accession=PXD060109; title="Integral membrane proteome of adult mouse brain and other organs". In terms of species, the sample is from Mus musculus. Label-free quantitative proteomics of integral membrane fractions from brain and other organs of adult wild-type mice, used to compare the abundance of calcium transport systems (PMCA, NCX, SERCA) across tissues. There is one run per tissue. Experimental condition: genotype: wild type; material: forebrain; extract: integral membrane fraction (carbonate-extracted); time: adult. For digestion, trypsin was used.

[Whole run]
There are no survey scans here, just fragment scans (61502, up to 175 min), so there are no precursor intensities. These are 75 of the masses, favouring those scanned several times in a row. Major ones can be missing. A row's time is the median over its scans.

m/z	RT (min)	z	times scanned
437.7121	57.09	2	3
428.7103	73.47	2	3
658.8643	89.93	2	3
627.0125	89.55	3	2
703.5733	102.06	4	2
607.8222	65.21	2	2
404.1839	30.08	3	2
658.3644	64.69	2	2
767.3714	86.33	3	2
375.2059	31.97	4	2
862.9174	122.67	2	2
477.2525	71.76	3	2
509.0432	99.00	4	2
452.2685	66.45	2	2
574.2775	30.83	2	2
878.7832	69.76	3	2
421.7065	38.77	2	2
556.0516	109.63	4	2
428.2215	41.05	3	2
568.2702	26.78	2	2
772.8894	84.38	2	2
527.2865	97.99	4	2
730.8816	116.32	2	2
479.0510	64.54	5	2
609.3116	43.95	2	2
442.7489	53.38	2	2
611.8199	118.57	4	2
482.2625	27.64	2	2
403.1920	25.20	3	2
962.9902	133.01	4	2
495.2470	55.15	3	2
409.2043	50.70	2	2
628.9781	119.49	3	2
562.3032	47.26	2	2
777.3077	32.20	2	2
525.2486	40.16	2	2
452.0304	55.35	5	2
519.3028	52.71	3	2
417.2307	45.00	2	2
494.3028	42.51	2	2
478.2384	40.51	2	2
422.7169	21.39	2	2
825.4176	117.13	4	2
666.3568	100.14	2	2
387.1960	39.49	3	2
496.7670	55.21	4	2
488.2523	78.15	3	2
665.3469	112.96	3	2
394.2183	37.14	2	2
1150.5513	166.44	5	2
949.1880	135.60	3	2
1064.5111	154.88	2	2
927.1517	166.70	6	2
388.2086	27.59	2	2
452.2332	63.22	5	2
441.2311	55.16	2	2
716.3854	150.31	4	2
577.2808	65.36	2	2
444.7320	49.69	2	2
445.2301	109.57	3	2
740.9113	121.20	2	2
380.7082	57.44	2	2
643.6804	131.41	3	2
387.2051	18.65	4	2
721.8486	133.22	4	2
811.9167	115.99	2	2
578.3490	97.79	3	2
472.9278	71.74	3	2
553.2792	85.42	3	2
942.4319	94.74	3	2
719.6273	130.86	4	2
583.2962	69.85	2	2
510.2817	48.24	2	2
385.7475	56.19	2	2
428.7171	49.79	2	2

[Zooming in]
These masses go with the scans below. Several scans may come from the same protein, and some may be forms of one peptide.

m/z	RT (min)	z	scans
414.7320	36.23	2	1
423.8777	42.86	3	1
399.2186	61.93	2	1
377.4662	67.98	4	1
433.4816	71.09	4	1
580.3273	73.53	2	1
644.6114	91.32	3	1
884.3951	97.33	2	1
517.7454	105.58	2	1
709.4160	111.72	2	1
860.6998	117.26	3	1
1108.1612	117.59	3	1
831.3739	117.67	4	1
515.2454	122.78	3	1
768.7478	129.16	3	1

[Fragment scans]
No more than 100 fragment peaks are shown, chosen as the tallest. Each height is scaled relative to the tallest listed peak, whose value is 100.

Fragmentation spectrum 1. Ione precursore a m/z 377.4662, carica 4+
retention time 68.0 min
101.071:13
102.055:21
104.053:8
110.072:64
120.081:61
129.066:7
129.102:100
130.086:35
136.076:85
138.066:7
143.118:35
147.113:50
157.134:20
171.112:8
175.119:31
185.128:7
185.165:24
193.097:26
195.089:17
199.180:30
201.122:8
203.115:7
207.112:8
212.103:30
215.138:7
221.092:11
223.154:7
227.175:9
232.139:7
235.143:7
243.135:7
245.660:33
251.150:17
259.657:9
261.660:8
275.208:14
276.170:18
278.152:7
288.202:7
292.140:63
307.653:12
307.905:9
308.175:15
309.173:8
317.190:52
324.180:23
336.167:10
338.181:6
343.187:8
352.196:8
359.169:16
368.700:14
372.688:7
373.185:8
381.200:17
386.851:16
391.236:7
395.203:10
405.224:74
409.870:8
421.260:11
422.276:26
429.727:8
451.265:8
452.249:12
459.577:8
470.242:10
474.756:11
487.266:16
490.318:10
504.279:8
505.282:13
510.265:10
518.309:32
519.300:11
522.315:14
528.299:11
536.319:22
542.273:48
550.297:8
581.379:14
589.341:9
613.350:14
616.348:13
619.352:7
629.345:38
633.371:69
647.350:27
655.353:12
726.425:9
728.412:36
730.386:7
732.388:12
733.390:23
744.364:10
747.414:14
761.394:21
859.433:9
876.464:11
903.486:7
Shortlist:
1. LPGHLLENPNFKK	99%
Peaks accounted for: 129.102: y1-H2O; 405.224: b4; 633.371: y5; 110.072: Imm-H; 292.140: internal PGH; 120.081: Imm-F; 317.190: y5 2+; 147.113: y1; 130.086: y1-NH3; 518.309: b5; 647.350: internal PGHLLE; 422.276: y3; 536.319: y4; 102.055: Imm-E; 487.266: internal PNFK; 359.169: internal PNF; 275.208: y2; 747.414: y6; 616.348: y5-NH3; 876.464: y7; 859.433: y7-NH3; 259.657: b5 2+; 429.727: y7-H2O 2+; 203.115: b4 2+; 730.386: y6-NH3

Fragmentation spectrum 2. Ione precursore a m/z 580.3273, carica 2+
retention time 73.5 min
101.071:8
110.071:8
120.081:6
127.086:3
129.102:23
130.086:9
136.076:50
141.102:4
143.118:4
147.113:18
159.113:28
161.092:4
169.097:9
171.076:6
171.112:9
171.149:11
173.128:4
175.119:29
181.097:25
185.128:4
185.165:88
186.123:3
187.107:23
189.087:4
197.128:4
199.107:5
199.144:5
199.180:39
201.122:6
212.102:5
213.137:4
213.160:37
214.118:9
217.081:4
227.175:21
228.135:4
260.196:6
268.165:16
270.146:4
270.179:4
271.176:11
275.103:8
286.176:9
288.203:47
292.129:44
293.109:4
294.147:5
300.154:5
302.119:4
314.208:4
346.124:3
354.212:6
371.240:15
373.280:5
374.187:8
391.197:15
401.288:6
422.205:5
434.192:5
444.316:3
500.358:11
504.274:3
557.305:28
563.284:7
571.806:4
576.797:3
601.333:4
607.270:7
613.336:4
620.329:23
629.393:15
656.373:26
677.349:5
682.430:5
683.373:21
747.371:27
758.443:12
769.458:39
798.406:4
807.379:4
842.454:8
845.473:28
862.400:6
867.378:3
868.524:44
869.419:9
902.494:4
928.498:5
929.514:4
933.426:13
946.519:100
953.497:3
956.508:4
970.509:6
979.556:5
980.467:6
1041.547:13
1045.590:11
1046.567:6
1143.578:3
Shortlist:
1. YQVLVGEPVR	99%
Peaks accounted for: 136.076: Imm-Y; 868.524: y8; 292.129: b2; 769.458: y7; 175.119: y1; 557.305: y5; 656.373: y6; 391.197: b3; 371.240: y3; 101.071: Imm-Q; 275.103: b2-NH3; 354.212: y3-NH3; 979.556: y9-NH3
Probably mixed in: IVTSEEVIIR (2+, m/z 579.84): 213.160: b2; 288.203: y2; 314.208: b3; 401.288: y3; 500.358: y4; 758.443: y6; 845.473: y7; 946.519: y8; 1045.590: y9

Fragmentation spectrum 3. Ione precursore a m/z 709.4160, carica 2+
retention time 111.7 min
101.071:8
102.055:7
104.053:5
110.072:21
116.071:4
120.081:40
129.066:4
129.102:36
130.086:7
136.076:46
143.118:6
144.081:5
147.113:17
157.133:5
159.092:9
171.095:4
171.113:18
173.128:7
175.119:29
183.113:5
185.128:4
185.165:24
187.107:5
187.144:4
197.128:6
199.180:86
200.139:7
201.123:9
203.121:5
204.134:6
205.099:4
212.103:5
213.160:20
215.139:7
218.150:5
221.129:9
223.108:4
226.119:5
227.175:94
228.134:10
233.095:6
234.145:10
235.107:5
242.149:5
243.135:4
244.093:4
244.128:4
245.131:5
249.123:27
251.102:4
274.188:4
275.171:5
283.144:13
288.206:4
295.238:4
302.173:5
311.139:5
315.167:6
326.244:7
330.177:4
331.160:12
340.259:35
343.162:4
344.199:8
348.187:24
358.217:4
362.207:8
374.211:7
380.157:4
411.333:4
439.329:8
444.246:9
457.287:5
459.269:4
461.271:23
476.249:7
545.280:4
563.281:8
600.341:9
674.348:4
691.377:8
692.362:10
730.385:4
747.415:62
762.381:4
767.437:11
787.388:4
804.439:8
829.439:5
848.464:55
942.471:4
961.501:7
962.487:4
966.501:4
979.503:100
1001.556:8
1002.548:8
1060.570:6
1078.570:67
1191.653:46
Shortlist:
1. LIIVMTPNYVVR	99%
Peaks accounted for: 979.503: y8; 227.175: b2; 199.180: a2; 1078.570: y9; 747.415: y6; 848.464: y7; 1191.653: y10; 136.076: Imm-Y; 340.259: b3; 175.119: y1; 185.165: internal IV-CO; 213.160: internal IV; 344.199: internal IVM; 439.329: b4; 362.207: internal YVV; 326.244: internal IIV; 961.501: y8-H2O; 476.249: internal NYVV; 374.211: y6 2+; 233.095: internal MT; 1060.570: y9-H2O; 212.103: internal PN; 104.053: Imm-M; 457.287: internal IIVM; 205.099: internal MT-CO; 411.333: a4; 274.188: y2; 730.385: y6-NH3

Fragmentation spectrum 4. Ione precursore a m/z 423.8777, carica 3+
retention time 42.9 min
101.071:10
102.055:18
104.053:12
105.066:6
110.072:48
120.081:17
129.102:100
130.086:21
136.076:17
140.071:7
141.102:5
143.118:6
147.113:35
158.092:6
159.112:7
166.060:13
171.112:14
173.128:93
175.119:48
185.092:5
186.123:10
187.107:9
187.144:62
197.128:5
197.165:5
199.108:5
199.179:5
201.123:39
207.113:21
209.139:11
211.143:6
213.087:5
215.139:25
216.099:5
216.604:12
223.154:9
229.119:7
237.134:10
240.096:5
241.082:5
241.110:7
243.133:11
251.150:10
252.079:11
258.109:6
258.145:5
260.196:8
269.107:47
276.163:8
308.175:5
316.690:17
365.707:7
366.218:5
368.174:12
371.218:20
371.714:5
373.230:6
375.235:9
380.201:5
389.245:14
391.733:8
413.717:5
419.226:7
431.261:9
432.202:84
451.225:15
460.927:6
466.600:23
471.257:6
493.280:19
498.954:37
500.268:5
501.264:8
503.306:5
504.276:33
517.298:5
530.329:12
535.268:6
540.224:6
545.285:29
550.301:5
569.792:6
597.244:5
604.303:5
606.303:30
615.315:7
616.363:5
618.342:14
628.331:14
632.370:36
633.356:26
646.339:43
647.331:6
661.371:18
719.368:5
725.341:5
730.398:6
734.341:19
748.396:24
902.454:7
Shortlist:
1. MHVGDGKLPC[Carbamidomethyl]R	99%
Peaks accounted for: 432.202: y3; 175.119: y1; 110.072: Imm-H; 269.107: b2; 545.285: y4; 104.053: Imm-M; 216.604: y3 2+; 368.174: b3; 501.264: y9 2+; 241.110: a2; 902.454: y8; 365.707: y6 2+; 540.224: b5; 569.792: y10 2+; 158.092: y1-NH3; 730.398: y6; 597.244: b6; 725.341: b7

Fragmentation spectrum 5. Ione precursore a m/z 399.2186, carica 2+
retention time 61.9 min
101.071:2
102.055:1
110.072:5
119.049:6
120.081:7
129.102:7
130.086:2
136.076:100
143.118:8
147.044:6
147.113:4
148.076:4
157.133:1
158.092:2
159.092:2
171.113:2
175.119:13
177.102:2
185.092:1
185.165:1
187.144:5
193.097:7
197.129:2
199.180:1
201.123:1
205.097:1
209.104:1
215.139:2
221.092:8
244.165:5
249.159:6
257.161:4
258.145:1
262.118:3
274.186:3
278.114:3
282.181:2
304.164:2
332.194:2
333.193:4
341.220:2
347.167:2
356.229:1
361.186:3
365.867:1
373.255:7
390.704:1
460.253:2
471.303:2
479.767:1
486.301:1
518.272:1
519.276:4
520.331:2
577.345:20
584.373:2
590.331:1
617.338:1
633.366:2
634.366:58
Shortlist:
1. YGGFVVR	99%
Peaks accounted for: 136.076: Imm-Y; 634.366: y6; 577.345: y5; 175.119: y1; 221.092: b2; 120.081: Imm-F; 193.097: a2; 373.255: y3; 257.161: y2-NH3; 274.186: y2; 278.114: b3; 262.118: internal GGF; 361.186: internal GGFV; 304.164: internal GFV; 158.092: y1-NH3; 177.102: internal GF-CO; 356.229: y3-NH3; 617.338: y6-NH3; 390.704: precursor-NH3 2+; 205.097: internal GF

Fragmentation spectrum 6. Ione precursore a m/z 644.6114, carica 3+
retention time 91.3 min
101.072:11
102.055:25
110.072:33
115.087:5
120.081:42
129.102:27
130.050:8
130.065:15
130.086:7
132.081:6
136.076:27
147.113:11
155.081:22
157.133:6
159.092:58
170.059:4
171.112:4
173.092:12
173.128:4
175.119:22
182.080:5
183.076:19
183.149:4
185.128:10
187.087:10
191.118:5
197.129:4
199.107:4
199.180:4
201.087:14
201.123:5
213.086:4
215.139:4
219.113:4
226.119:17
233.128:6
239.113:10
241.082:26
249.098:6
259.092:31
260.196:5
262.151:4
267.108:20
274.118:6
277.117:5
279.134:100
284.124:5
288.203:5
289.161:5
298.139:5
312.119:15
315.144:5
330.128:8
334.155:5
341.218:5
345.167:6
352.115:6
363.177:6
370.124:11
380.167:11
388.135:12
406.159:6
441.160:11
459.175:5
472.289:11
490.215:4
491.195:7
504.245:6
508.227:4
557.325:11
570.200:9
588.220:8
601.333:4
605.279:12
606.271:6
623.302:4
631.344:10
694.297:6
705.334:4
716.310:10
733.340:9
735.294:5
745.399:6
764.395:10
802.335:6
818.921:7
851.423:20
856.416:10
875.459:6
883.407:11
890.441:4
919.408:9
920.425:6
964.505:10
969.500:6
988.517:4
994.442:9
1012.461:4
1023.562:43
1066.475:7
Shortlist:
1. EAEEEFWQNQHPQPY	99%
Peaks accounted for: 279.134: y2; 159.092: Imm-W; 120.081: Imm-F; 110.072: Imm-H; 136.076: Imm-Y; 102.055: a1; 183.076: b2-H2O; 312.119: b3-H2O; 201.087: b2; 388.135: internal EEE; 173.092: a2; 441.160: b4-H2O; 380.167: internal NQH; 370.124: internal EEE-H2O; 883.407: y7; 101.072: Imm-Q; 570.200: b5-H2O; 994.442: y8-NH3; 330.128: b3; 588.220: b5; 504.245: y4; 406.159: internal EEF; 363.177: internal QHP; 735.294: b6; 182.080: y1; 459.175: b4; 508.227: internal QNQH

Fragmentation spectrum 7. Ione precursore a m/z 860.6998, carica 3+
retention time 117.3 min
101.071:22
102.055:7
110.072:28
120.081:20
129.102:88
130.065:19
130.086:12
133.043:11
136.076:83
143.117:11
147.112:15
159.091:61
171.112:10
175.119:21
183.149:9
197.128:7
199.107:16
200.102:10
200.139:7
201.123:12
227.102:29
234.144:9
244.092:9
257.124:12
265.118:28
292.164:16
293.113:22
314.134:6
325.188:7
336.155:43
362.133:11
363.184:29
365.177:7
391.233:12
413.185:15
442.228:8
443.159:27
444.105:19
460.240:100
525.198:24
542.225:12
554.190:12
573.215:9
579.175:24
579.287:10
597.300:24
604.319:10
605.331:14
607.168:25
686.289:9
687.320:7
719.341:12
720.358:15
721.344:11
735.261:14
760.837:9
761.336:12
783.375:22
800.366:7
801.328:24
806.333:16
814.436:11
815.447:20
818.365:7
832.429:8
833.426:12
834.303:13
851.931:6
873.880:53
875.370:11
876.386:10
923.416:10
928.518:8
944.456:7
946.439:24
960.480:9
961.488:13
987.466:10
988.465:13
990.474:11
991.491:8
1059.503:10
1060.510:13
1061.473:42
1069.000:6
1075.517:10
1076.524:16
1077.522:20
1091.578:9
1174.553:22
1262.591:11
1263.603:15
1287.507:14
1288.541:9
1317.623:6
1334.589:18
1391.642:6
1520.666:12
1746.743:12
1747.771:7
Shortlist:
1. YEC[Trioxidation]YKVPEWC[Carbamidomethyl]LDYWHPSEK	90%
Peaks accounted for: 460.240: y4; 129.102: y1-H2O; 136.076: Imm-Y; 159.091: Imm-W; 873.880: y13 2+; 1061.473: y8; 227.102: internal PE; 363.184: y3; 265.118: a2; 110.072: Imm-H; 443.159: internal C[Trioxidation]YK; 607.168: b4; 946.439: y7; 579.175: a4; 801.328: internal PEWC[Carbamidomethyl]LD; 597.300: y5; 293.113: b2; 1174.553: y9; 783.375: y6; 444.105: b3; 1334.589: y10; 199.107: internal PE-CO; 292.164: internal YK; 147.112: y1; 735.261: b5; 130.086: y1-NH3; 391.233: internal YKV; 1520.666: y11; 761.336: y11 2+ M+1; 1746.743: y13; 542.225: internal C[Trioxidation]YKV; 133.043: Imm-C(cam); 579.287: y5-H2O; 923.416: y14 2+; 987.466: y15 2+; 573.215: internal PEWC[Carbamidomethyl]; 760.837: y11 2+; 442.228: y4-H2O; 197.128: internal VP; 102.055: Imm-E; 1069.000: y16 2+; 314.134: internal PSE

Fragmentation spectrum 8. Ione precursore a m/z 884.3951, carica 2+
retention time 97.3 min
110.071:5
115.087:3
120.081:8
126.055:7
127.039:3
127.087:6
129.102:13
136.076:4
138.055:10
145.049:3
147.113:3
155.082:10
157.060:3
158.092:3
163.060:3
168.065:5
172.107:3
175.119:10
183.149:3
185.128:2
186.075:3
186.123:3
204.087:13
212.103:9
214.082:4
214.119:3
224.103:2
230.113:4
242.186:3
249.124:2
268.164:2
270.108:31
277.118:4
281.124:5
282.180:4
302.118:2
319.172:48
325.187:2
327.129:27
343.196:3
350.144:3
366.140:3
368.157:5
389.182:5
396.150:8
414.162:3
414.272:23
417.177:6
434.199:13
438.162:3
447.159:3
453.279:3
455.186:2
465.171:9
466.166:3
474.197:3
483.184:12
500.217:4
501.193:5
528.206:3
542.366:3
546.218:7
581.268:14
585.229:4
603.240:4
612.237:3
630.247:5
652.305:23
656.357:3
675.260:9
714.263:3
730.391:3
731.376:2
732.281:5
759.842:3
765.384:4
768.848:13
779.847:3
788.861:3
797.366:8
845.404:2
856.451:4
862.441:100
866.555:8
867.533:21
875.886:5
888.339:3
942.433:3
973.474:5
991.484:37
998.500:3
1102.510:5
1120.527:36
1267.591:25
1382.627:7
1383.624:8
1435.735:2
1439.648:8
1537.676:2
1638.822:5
Shortlist:
1. SSGPGDFEEPIAFDGSR	99%
Peaks accounted for: 862.441: y8; 319.172: y3; 991.484: y9; 1120.527: y10; 270.108: internal PGD; 327.129: internal GPGD; 1267.591: y11; 652.305: y6; 581.268: y5; 434.199: y4; 768.848: y14 2+; 483.184: b6-H2O; 175.119: y1; 155.082: internal GP; 675.260: internal PGDFEE; 212.103: internal GPG; 1439.648: y13; 797.366: y15 2+; 120.081: Imm-F; 1383.624: y12 M+1; 546.218: internal PGDFE; 1382.627: y12; 127.087: internal GP-CO; 417.177: y4-NH3; 630.247: b7-H2O; 973.474: y9-H2O; 368.157: b5-H2O; 501.193: b6; 1102.510: y10-H2O; 875.886: precursor-NH3 2+; 214.082: b3-H2O; 282.180: internal PIA; 765.384: y7; 277.118: internal FE; 157.060: b2-H2O; 888.339: b9-H2O; 158.092: y1-NH3; 759.842: y14-H2O 2+; 185.128: internal IA; 249.124: internal FE-CO

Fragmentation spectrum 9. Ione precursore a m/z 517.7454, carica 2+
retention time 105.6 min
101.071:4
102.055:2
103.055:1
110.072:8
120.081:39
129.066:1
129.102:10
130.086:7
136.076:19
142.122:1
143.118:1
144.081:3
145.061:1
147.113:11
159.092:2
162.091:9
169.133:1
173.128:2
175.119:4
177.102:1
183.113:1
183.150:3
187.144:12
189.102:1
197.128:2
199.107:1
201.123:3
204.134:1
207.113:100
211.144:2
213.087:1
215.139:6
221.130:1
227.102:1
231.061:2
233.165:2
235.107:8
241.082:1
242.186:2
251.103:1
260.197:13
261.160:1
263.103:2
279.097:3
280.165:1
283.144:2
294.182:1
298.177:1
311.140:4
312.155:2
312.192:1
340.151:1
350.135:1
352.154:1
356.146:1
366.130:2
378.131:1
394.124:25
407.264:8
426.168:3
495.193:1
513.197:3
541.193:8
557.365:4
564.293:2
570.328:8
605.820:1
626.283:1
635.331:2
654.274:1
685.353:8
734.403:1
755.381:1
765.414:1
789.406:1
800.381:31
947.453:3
Shortlist:
1. SFDDYFLK	99%
Peaks accounted for: 207.113: a2; 120.081: Imm-F; 800.381: y6; 394.124: internal DDY; 136.076: Imm-Y; 260.197: y2; 147.113: y1; 129.102: y1-H2O; 570.328: y4; 541.193: internal FDDY; 235.107: b2; 407.264: y3; 685.353: y5; 130.086: y1-NH3; 311.140: internal YF; 279.097: internal DY; 947.453: y7; 426.168: internal DYF; 263.103: internal FD; 233.165: internal FL-CO; 283.144: internal YF-CO; 231.061: internal DD; 242.186: y2-H2O; 378.131: internal FDD; 251.103: internal DY-CO; 261.160: internal FL; 350.135: b3

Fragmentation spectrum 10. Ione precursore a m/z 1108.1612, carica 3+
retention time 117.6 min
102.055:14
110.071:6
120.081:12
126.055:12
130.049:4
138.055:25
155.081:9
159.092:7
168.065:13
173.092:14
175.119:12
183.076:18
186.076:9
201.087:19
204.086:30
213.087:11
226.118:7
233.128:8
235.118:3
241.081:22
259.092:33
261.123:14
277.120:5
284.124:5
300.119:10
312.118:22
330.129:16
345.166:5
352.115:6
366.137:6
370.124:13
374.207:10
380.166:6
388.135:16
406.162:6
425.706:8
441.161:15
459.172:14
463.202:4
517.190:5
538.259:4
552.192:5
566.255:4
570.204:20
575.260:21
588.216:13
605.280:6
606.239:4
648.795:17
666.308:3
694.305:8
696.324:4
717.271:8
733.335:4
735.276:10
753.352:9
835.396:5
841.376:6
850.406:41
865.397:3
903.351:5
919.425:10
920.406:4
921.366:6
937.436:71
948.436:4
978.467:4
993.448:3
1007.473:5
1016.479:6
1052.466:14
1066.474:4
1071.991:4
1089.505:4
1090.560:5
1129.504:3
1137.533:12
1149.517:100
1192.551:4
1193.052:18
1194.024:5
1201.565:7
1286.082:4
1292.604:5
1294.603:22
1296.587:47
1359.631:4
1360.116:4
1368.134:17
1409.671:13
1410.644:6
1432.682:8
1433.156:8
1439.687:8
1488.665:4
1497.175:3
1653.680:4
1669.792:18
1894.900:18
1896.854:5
Compared with scan 6, this peptide measures about 1390.65 Da heavier. Shared peaks include scan 6's b2, b3, b4, b5 and b6. Moved by the same mass: scan 6's y2 to 1669.792 (y15 here), y4 to 1894.900 (y17 here).
Shortlist:
1. EAEEEFWQNQHPQPYIFPDSPGGTSFER	99%
Peaks accounted for: 1149.517: y11; 937.436: y9; 1296.587: y12; 850.406: y8; 259.092: internal EE; 241.081: internal EE-H2O; 1294.603: y22 2+; 312.118: b3-H2O; 575.260: y11 2+; 570.204: b5-H2O; 201.087: b2; 1193.052: y21-NH3 2+; 1894.900: y17; 1669.792: y15; 183.076: b2-H2O; 648.795: y12 2+; 1368.134: y23 2+; 330.129: b3; 388.135: internal EEE; 441.161: b4-H2O; 102.055: a1; 1052.466: y10; 459.172: b4; 173.092: a2; 261.123: y4-NH3 2+; 588.216: b5; 1409.671: y13; 370.124: internal EEE-H2O; 175.119: y1; 1137.533: y20 2+; 120.081: Imm-F; 213.087: internal PD; 374.207: internal PYI; 919.425: y9-H2O; 300.119: internal PDS; 735.276: b6; 753.352: y7; 155.081: internal PG; 425.706: y8 2+; 717.271: b6-H2O; 1201.565: y21 2+; 226.118: y3 2+; 159.092: Imm-W; 1016.479: y18 2+; 406.162: internal EEF; 921.366: b7; 380.166: internal NQH; 110.071: Imm-H; 903.351: b7-H2O; 835.396: y15 2+; 277.120: internal EF; 1007.473: y18-H2O 2+; 1071.991: y19-NH3 2+; 1286.082: y22-NH3 2+; 1653.680: b13; 566.255: y11-H2O 2+; 696.324: y6; 1359.631: y23-NH3 2+; 1192.551: y21-H2O 2+; 920.406: y9-NH3; 1488.665: y25-NH3 2+; 538.259: y4; 235.118: internal HP; 1497.175: y25 2+

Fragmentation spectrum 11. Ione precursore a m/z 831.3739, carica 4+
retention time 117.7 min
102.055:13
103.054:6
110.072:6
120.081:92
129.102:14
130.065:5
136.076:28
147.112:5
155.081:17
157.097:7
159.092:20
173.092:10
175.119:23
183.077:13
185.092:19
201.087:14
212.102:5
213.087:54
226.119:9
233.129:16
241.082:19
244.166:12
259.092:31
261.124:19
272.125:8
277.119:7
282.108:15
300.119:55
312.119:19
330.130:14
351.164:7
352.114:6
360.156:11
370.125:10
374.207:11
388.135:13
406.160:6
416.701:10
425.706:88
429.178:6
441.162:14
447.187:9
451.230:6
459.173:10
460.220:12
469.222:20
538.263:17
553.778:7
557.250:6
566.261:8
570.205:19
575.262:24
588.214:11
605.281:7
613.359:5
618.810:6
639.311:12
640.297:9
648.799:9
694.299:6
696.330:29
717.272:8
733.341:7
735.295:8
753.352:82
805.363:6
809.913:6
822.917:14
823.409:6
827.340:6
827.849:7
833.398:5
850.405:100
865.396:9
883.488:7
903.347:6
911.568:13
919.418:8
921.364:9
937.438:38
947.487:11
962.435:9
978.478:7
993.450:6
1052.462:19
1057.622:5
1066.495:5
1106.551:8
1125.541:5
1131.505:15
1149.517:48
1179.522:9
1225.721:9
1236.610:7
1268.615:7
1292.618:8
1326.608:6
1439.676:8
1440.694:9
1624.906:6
Same neutral mass as scan 10, in a different charge state and at about the same time. The peaks in common include that scan's y7, y8, y8 2+, y9, y10, y11, y11 2+ and y12 2+.
Shortlist:
1. EAEEEFWQNQHPQPYIFPDSPGGTSFER	99%
Peaks accounted for: 850.405: y8; 120.081: Imm-F; 425.706: y8 2+; 753.352: y7; 300.119: internal PDS; 213.087: internal PD; 1149.517: y11; 937.438: y9; 259.092: internal EE; 696.330: y6; 136.076: Imm-Y; 575.262: y11 2+; 175.119: y1; 159.092: Imm-W; 469.222: y9 2+; 261.124: y4-NH3 2+; 185.092: internal SP; 241.082: internal EE-H2O; 1052.462: y10; 570.205: b5-H2O; 312.119: b3-H2O; 155.081: internal PG; 538.263: y4; 282.108: internal PDS-H2O; 1131.505: y11-H2O; 201.087: b2; 330.130: b3; 441.162: b4-H2O; 388.135: internal EEE; 183.077: b2-H2O; 102.055: a1; 460.220: y9-H2O 2+; 639.311: y5; 588.214: b5; 360.156: internal FPD; 374.207: internal PYI; 173.092: a2; 459.173: b4; 370.125: internal EEE-H2O; 416.701: y8-H2O 2+; 226.119: y3 2+; 648.799: y12 2+; 447.187: internal FPDS; 921.364: b7; 566.261: y11-H2O 2+; 919.418: y9-H2O; 717.272: b6-H2O; 157.097: internal SP-CO; 277.119: internal EF; 406.160: internal EEF; 110.072: Imm-H; 903.347: b7-H2O; 451.230: y3; 557.250: internal WQNQ; 212.102: internal PGG

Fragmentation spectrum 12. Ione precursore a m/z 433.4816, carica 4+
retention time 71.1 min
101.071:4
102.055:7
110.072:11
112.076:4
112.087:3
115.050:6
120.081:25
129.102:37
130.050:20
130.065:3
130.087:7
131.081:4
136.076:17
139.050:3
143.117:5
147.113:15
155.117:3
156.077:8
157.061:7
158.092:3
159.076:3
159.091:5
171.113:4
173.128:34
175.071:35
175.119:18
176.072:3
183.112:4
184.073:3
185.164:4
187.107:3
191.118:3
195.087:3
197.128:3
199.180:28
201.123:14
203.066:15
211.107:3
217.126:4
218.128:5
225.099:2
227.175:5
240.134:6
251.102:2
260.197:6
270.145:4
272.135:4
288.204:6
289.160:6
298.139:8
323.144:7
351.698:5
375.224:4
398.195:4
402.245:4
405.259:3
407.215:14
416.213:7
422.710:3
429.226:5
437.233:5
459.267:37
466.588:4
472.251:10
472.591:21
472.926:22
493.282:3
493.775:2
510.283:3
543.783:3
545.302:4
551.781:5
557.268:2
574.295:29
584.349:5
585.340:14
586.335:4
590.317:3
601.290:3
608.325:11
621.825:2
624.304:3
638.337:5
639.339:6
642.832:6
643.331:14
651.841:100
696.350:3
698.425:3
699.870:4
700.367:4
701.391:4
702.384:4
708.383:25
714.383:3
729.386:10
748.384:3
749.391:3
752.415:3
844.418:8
Shortlist:
1. DSLISIRDEKDGLNR	99%
Peaks accounted for: 651.841: y11 2+; 459.267: y4; 175.071: a2; 173.128: internal SL-CO; 574.295: y5; 199.180: internal LI-CO; 708.383: y12 2+; 472.926: y12 3+ M+1; 472.591: y12 3+; 175.119: y1; 203.066: b2; 201.123: internal SL; 643.331: y11-NH3 2+; 407.215: y7-H2O 2+; 608.325: y10 2+; 472.251: internal SIRD; 298.139: b3-H2O; 416.213: y7 2+; 102.055: Imm-E; 289.160: y2; 642.832: y11-H2O 2+; 351.698: y6 2+; 551.781: y9 2+; 143.117: internal GL-CO; 227.175: internal LI; 171.113: internal GL; 702.384: y6; 700.367: y12-NH3 2+ M+1; 183.112: internal SL-H2O; 272.135: y2-NH3; 402.245: y3; 699.870: y12-NH3 2+; 510.283: y13 3+; 158.092: y1-NH3; 112.087: Imm-R-NH3; 176.072: a2 M+1; 557.268: y5-NH3

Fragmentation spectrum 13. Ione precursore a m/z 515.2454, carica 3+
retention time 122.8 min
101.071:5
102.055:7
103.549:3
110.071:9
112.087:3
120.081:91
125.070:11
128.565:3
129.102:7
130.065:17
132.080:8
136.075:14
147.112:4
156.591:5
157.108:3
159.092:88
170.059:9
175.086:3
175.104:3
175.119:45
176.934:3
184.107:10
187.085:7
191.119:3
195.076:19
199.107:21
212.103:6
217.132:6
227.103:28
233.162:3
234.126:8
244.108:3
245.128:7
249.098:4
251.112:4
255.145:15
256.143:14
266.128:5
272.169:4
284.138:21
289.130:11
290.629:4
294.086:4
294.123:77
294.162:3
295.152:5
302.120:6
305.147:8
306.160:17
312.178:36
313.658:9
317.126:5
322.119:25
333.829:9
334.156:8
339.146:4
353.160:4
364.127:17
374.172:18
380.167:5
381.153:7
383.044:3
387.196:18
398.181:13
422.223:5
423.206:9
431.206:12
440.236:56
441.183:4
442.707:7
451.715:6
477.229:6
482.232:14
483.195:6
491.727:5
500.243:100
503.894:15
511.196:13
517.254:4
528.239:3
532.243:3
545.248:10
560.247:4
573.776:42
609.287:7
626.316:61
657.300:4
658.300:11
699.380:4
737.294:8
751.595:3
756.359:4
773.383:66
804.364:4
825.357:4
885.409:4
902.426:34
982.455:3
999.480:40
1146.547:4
Shortlist:
1. NPWFPEFWQHR	99%
Peaks accounted for: 500.243: y7 2+; 120.081: Imm-F; 159.092: Imm-W; 773.383: y5; 626.316: y4; 440.236: y3; 175.119: y1; 573.776: y8 2+; 999.480: y7; 312.178: y2; 902.426: y6; 227.103: internal PE; 199.107: internal PE-CO; 284.138: internal PW; 195.076: b2-NH3; 387.196: y5 2+; 374.172: internal FPE; 306.160: internal WF-CO; 256.143: internal PW-CO; 398.181: b3; 431.206: internal PWF; 658.300: y9-NH3 2+; 184.107: a2; 545.248: b4; 423.206: y3-NH3; 110.071: Imm-H; 313.658: y4 2+; 334.156: internal WF; 305.147: y4-NH3 2+; 442.707: y6-H2O 2+; 381.153: b3-NH3; 609.287: y4-NH3; 102.055: Imm-E; 245.128: internal FP; 217.132: internal FP-CO; 451.715: y6 2+; 212.103: b2; 477.229: y10 3+; 380.167: b3-H2O; 491.727: y7-NH3 2+; 422.223: y3-H2O; 156.591: y2 2+; 101.071: Imm-Q; 295.152: y2-NH3; 657.300: internal PWFPE; 1146.547: y8; 560.247: internal WFPE; 517.254: a4; 756.359: y5-NH3; 157.108: y1-H2O; 982.455: y7-NH3; 112.087: Imm-R-NH3

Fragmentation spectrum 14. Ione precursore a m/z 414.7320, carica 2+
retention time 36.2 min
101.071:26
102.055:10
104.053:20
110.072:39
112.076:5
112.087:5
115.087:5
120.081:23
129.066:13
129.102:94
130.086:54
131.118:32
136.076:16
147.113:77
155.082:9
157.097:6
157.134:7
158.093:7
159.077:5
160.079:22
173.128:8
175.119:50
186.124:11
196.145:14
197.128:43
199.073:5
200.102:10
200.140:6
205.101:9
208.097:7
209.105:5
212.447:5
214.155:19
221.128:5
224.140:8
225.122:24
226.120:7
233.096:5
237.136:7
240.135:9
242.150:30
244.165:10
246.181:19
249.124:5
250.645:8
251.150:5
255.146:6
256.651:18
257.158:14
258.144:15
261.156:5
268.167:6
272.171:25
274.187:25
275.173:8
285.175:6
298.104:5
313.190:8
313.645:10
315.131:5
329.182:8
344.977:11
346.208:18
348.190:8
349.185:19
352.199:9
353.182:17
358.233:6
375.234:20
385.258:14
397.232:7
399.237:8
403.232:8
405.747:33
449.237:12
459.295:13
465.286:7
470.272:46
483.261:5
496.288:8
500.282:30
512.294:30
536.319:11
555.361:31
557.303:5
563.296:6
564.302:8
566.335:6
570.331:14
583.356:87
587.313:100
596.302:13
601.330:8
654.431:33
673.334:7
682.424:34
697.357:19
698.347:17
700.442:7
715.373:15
Shortlist:
1. LQSPEVR	99%
Peaks accounted for: 587.313: y5; 175.119: y1; 500.282: y4; 242.150: b2; 101.071: Imm-Q; 274.187: y2; 225.122: b2-NH3; 214.155: a2; 349.185: y6-H2O 2+; 697.357: y6-H2O; 698.347: y6-NH3; 715.373: y6; 257.158: y2-NH3; 102.055: Imm-E; 224.140: b2-H2O; 329.182: b3; 250.645: y4 2+; 403.232: y3; 158.093: y1-NH3; 483.261: y4-NH3; 112.087: Imm-R-NH3

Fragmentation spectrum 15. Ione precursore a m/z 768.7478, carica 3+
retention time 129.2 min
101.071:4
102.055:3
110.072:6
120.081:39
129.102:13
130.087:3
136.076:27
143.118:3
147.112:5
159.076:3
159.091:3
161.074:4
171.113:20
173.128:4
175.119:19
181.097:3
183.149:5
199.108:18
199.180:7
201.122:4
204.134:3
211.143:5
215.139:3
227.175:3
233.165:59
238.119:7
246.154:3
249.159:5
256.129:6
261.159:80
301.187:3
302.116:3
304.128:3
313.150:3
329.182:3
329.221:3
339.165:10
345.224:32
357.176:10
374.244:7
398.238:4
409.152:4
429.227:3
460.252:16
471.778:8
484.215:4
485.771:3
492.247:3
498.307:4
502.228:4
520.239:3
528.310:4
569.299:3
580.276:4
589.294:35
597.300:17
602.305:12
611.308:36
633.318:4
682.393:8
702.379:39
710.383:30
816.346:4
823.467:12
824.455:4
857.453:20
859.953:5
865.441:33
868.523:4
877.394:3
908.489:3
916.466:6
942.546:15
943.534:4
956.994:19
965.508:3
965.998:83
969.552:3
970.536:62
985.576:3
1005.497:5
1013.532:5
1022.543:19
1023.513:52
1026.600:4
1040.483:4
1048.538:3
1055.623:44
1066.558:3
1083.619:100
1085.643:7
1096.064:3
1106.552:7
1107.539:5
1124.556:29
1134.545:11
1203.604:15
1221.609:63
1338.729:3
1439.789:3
Shortlist:
1. LFIPDRDLIPTGTYIEDVAR	99%
Peaks accounted for: 1083.619: b9; 965.998: y17 2+; 261.159: b2; 1221.609: y11; 970.536: b8; 233.165: a2; 1023.513: y9; 1055.623: a9; 120.081: Imm-F; 702.379: y6; 611.308: y11 2+; 589.294: y5; 865.441: y7; 345.224: y3; 710.383: internal PDRDLI; 1124.556: y10; 136.076: Imm-Y; 171.113: internal VA; 857.453: b7; 956.994: y17-H2O 2+; 1022.543: y18 2+; 175.119: y1; 199.108: internal PT; 597.300: internal PDRDL; 460.252: y4; 942.546: a8; 1203.604: y11-H2O; 602.305: y11-H2O 2+; 357.176: internal PTGT; 238.119: internal PTG-H2O; 374.244: b3; 1106.552: y10-H2O; 199.180: internal LI-CO; 256.129: internal PTG; 859.953: y15 2+; 1005.497: y9-H2O; 183.149: internal IP-CO; 1013.532: y18-H2O 2+; 1107.539: y10-NH3; 211.143: internal IP; 484.215: internal PDRD; 498.307: internal RDLI; 1096.064: y19 2+; 246.154: y2; 181.097: internal PT-H2O; 227.175: internal LI; 159.076: internal TG; 520.239: internal PTGTY; 102.055: Imm-E; 1439.789: b13; 485.771: b8 2+; 429.227: b7 2+; 143.118: internal VA-CO

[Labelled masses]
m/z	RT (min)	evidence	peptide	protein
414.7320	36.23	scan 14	LQSPEVR	Grm1 (or a close relative)
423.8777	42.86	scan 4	MHVGDGKLPC[Carbamidomethyl]R	Grm1
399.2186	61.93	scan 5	YGGFVVR	Il1rapl1
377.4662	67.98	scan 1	LPGHLLENPNFKK	Grm1
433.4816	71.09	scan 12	DSLISIRDEKDGLNR	Grm1
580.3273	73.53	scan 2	YQVLVGEPVR	Il1rapl1
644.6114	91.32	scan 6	EAEEEFWQNQHPQPY	Ndufb9
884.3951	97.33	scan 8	SSGPGDFEEPIAFDGSR	Il1rapl1
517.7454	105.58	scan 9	SFDDYFLK	Grm1
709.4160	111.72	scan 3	LIIVMTPNYVVR	Il1rapl1
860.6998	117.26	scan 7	YEC[Trioxidation]YKVPEWC[Carbamidomethyl]LDYWHPSEK	Ndufb9
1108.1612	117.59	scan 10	EAEEEFWQNQHPQPYIFPDSPGGTSFER	Ndufb9
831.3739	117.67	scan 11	EAEEEFWQNQHPQPYIFPDSPGGTSFER	Ndufb9
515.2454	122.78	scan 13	NPWFPEFWQHR	Grm1
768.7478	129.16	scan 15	LFIPDRDLIPTGTYIEDVAR	a variant or close relative of Il1rapl1

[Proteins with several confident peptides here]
- Scans 1, 4, 9, 12, 13 and 14: 6 peptides of Metabotropic glutamate receptor 1 (Grm1, P97772). These scans cover residues 125-139, 342-356, 365-375, 380-392 and 858-868 of its 1199 residues. 1 of the peptides could also come from a close relative.
- Scans 2, 3, 5, 8 and 15: 5 peptides of Interleukin-1 receptor accessory protein-like 1 (Il1rapl1, P59823) or of its close relatives.
- Scans 6, 7, 10 and 11: 3 peptides of NADH dehydrogenase [ubiquinone] 1 beta subcomplex subunit 9 (Ndufb9, Q9CQJ8). These scans cover residues 66-112 of its 179 residues.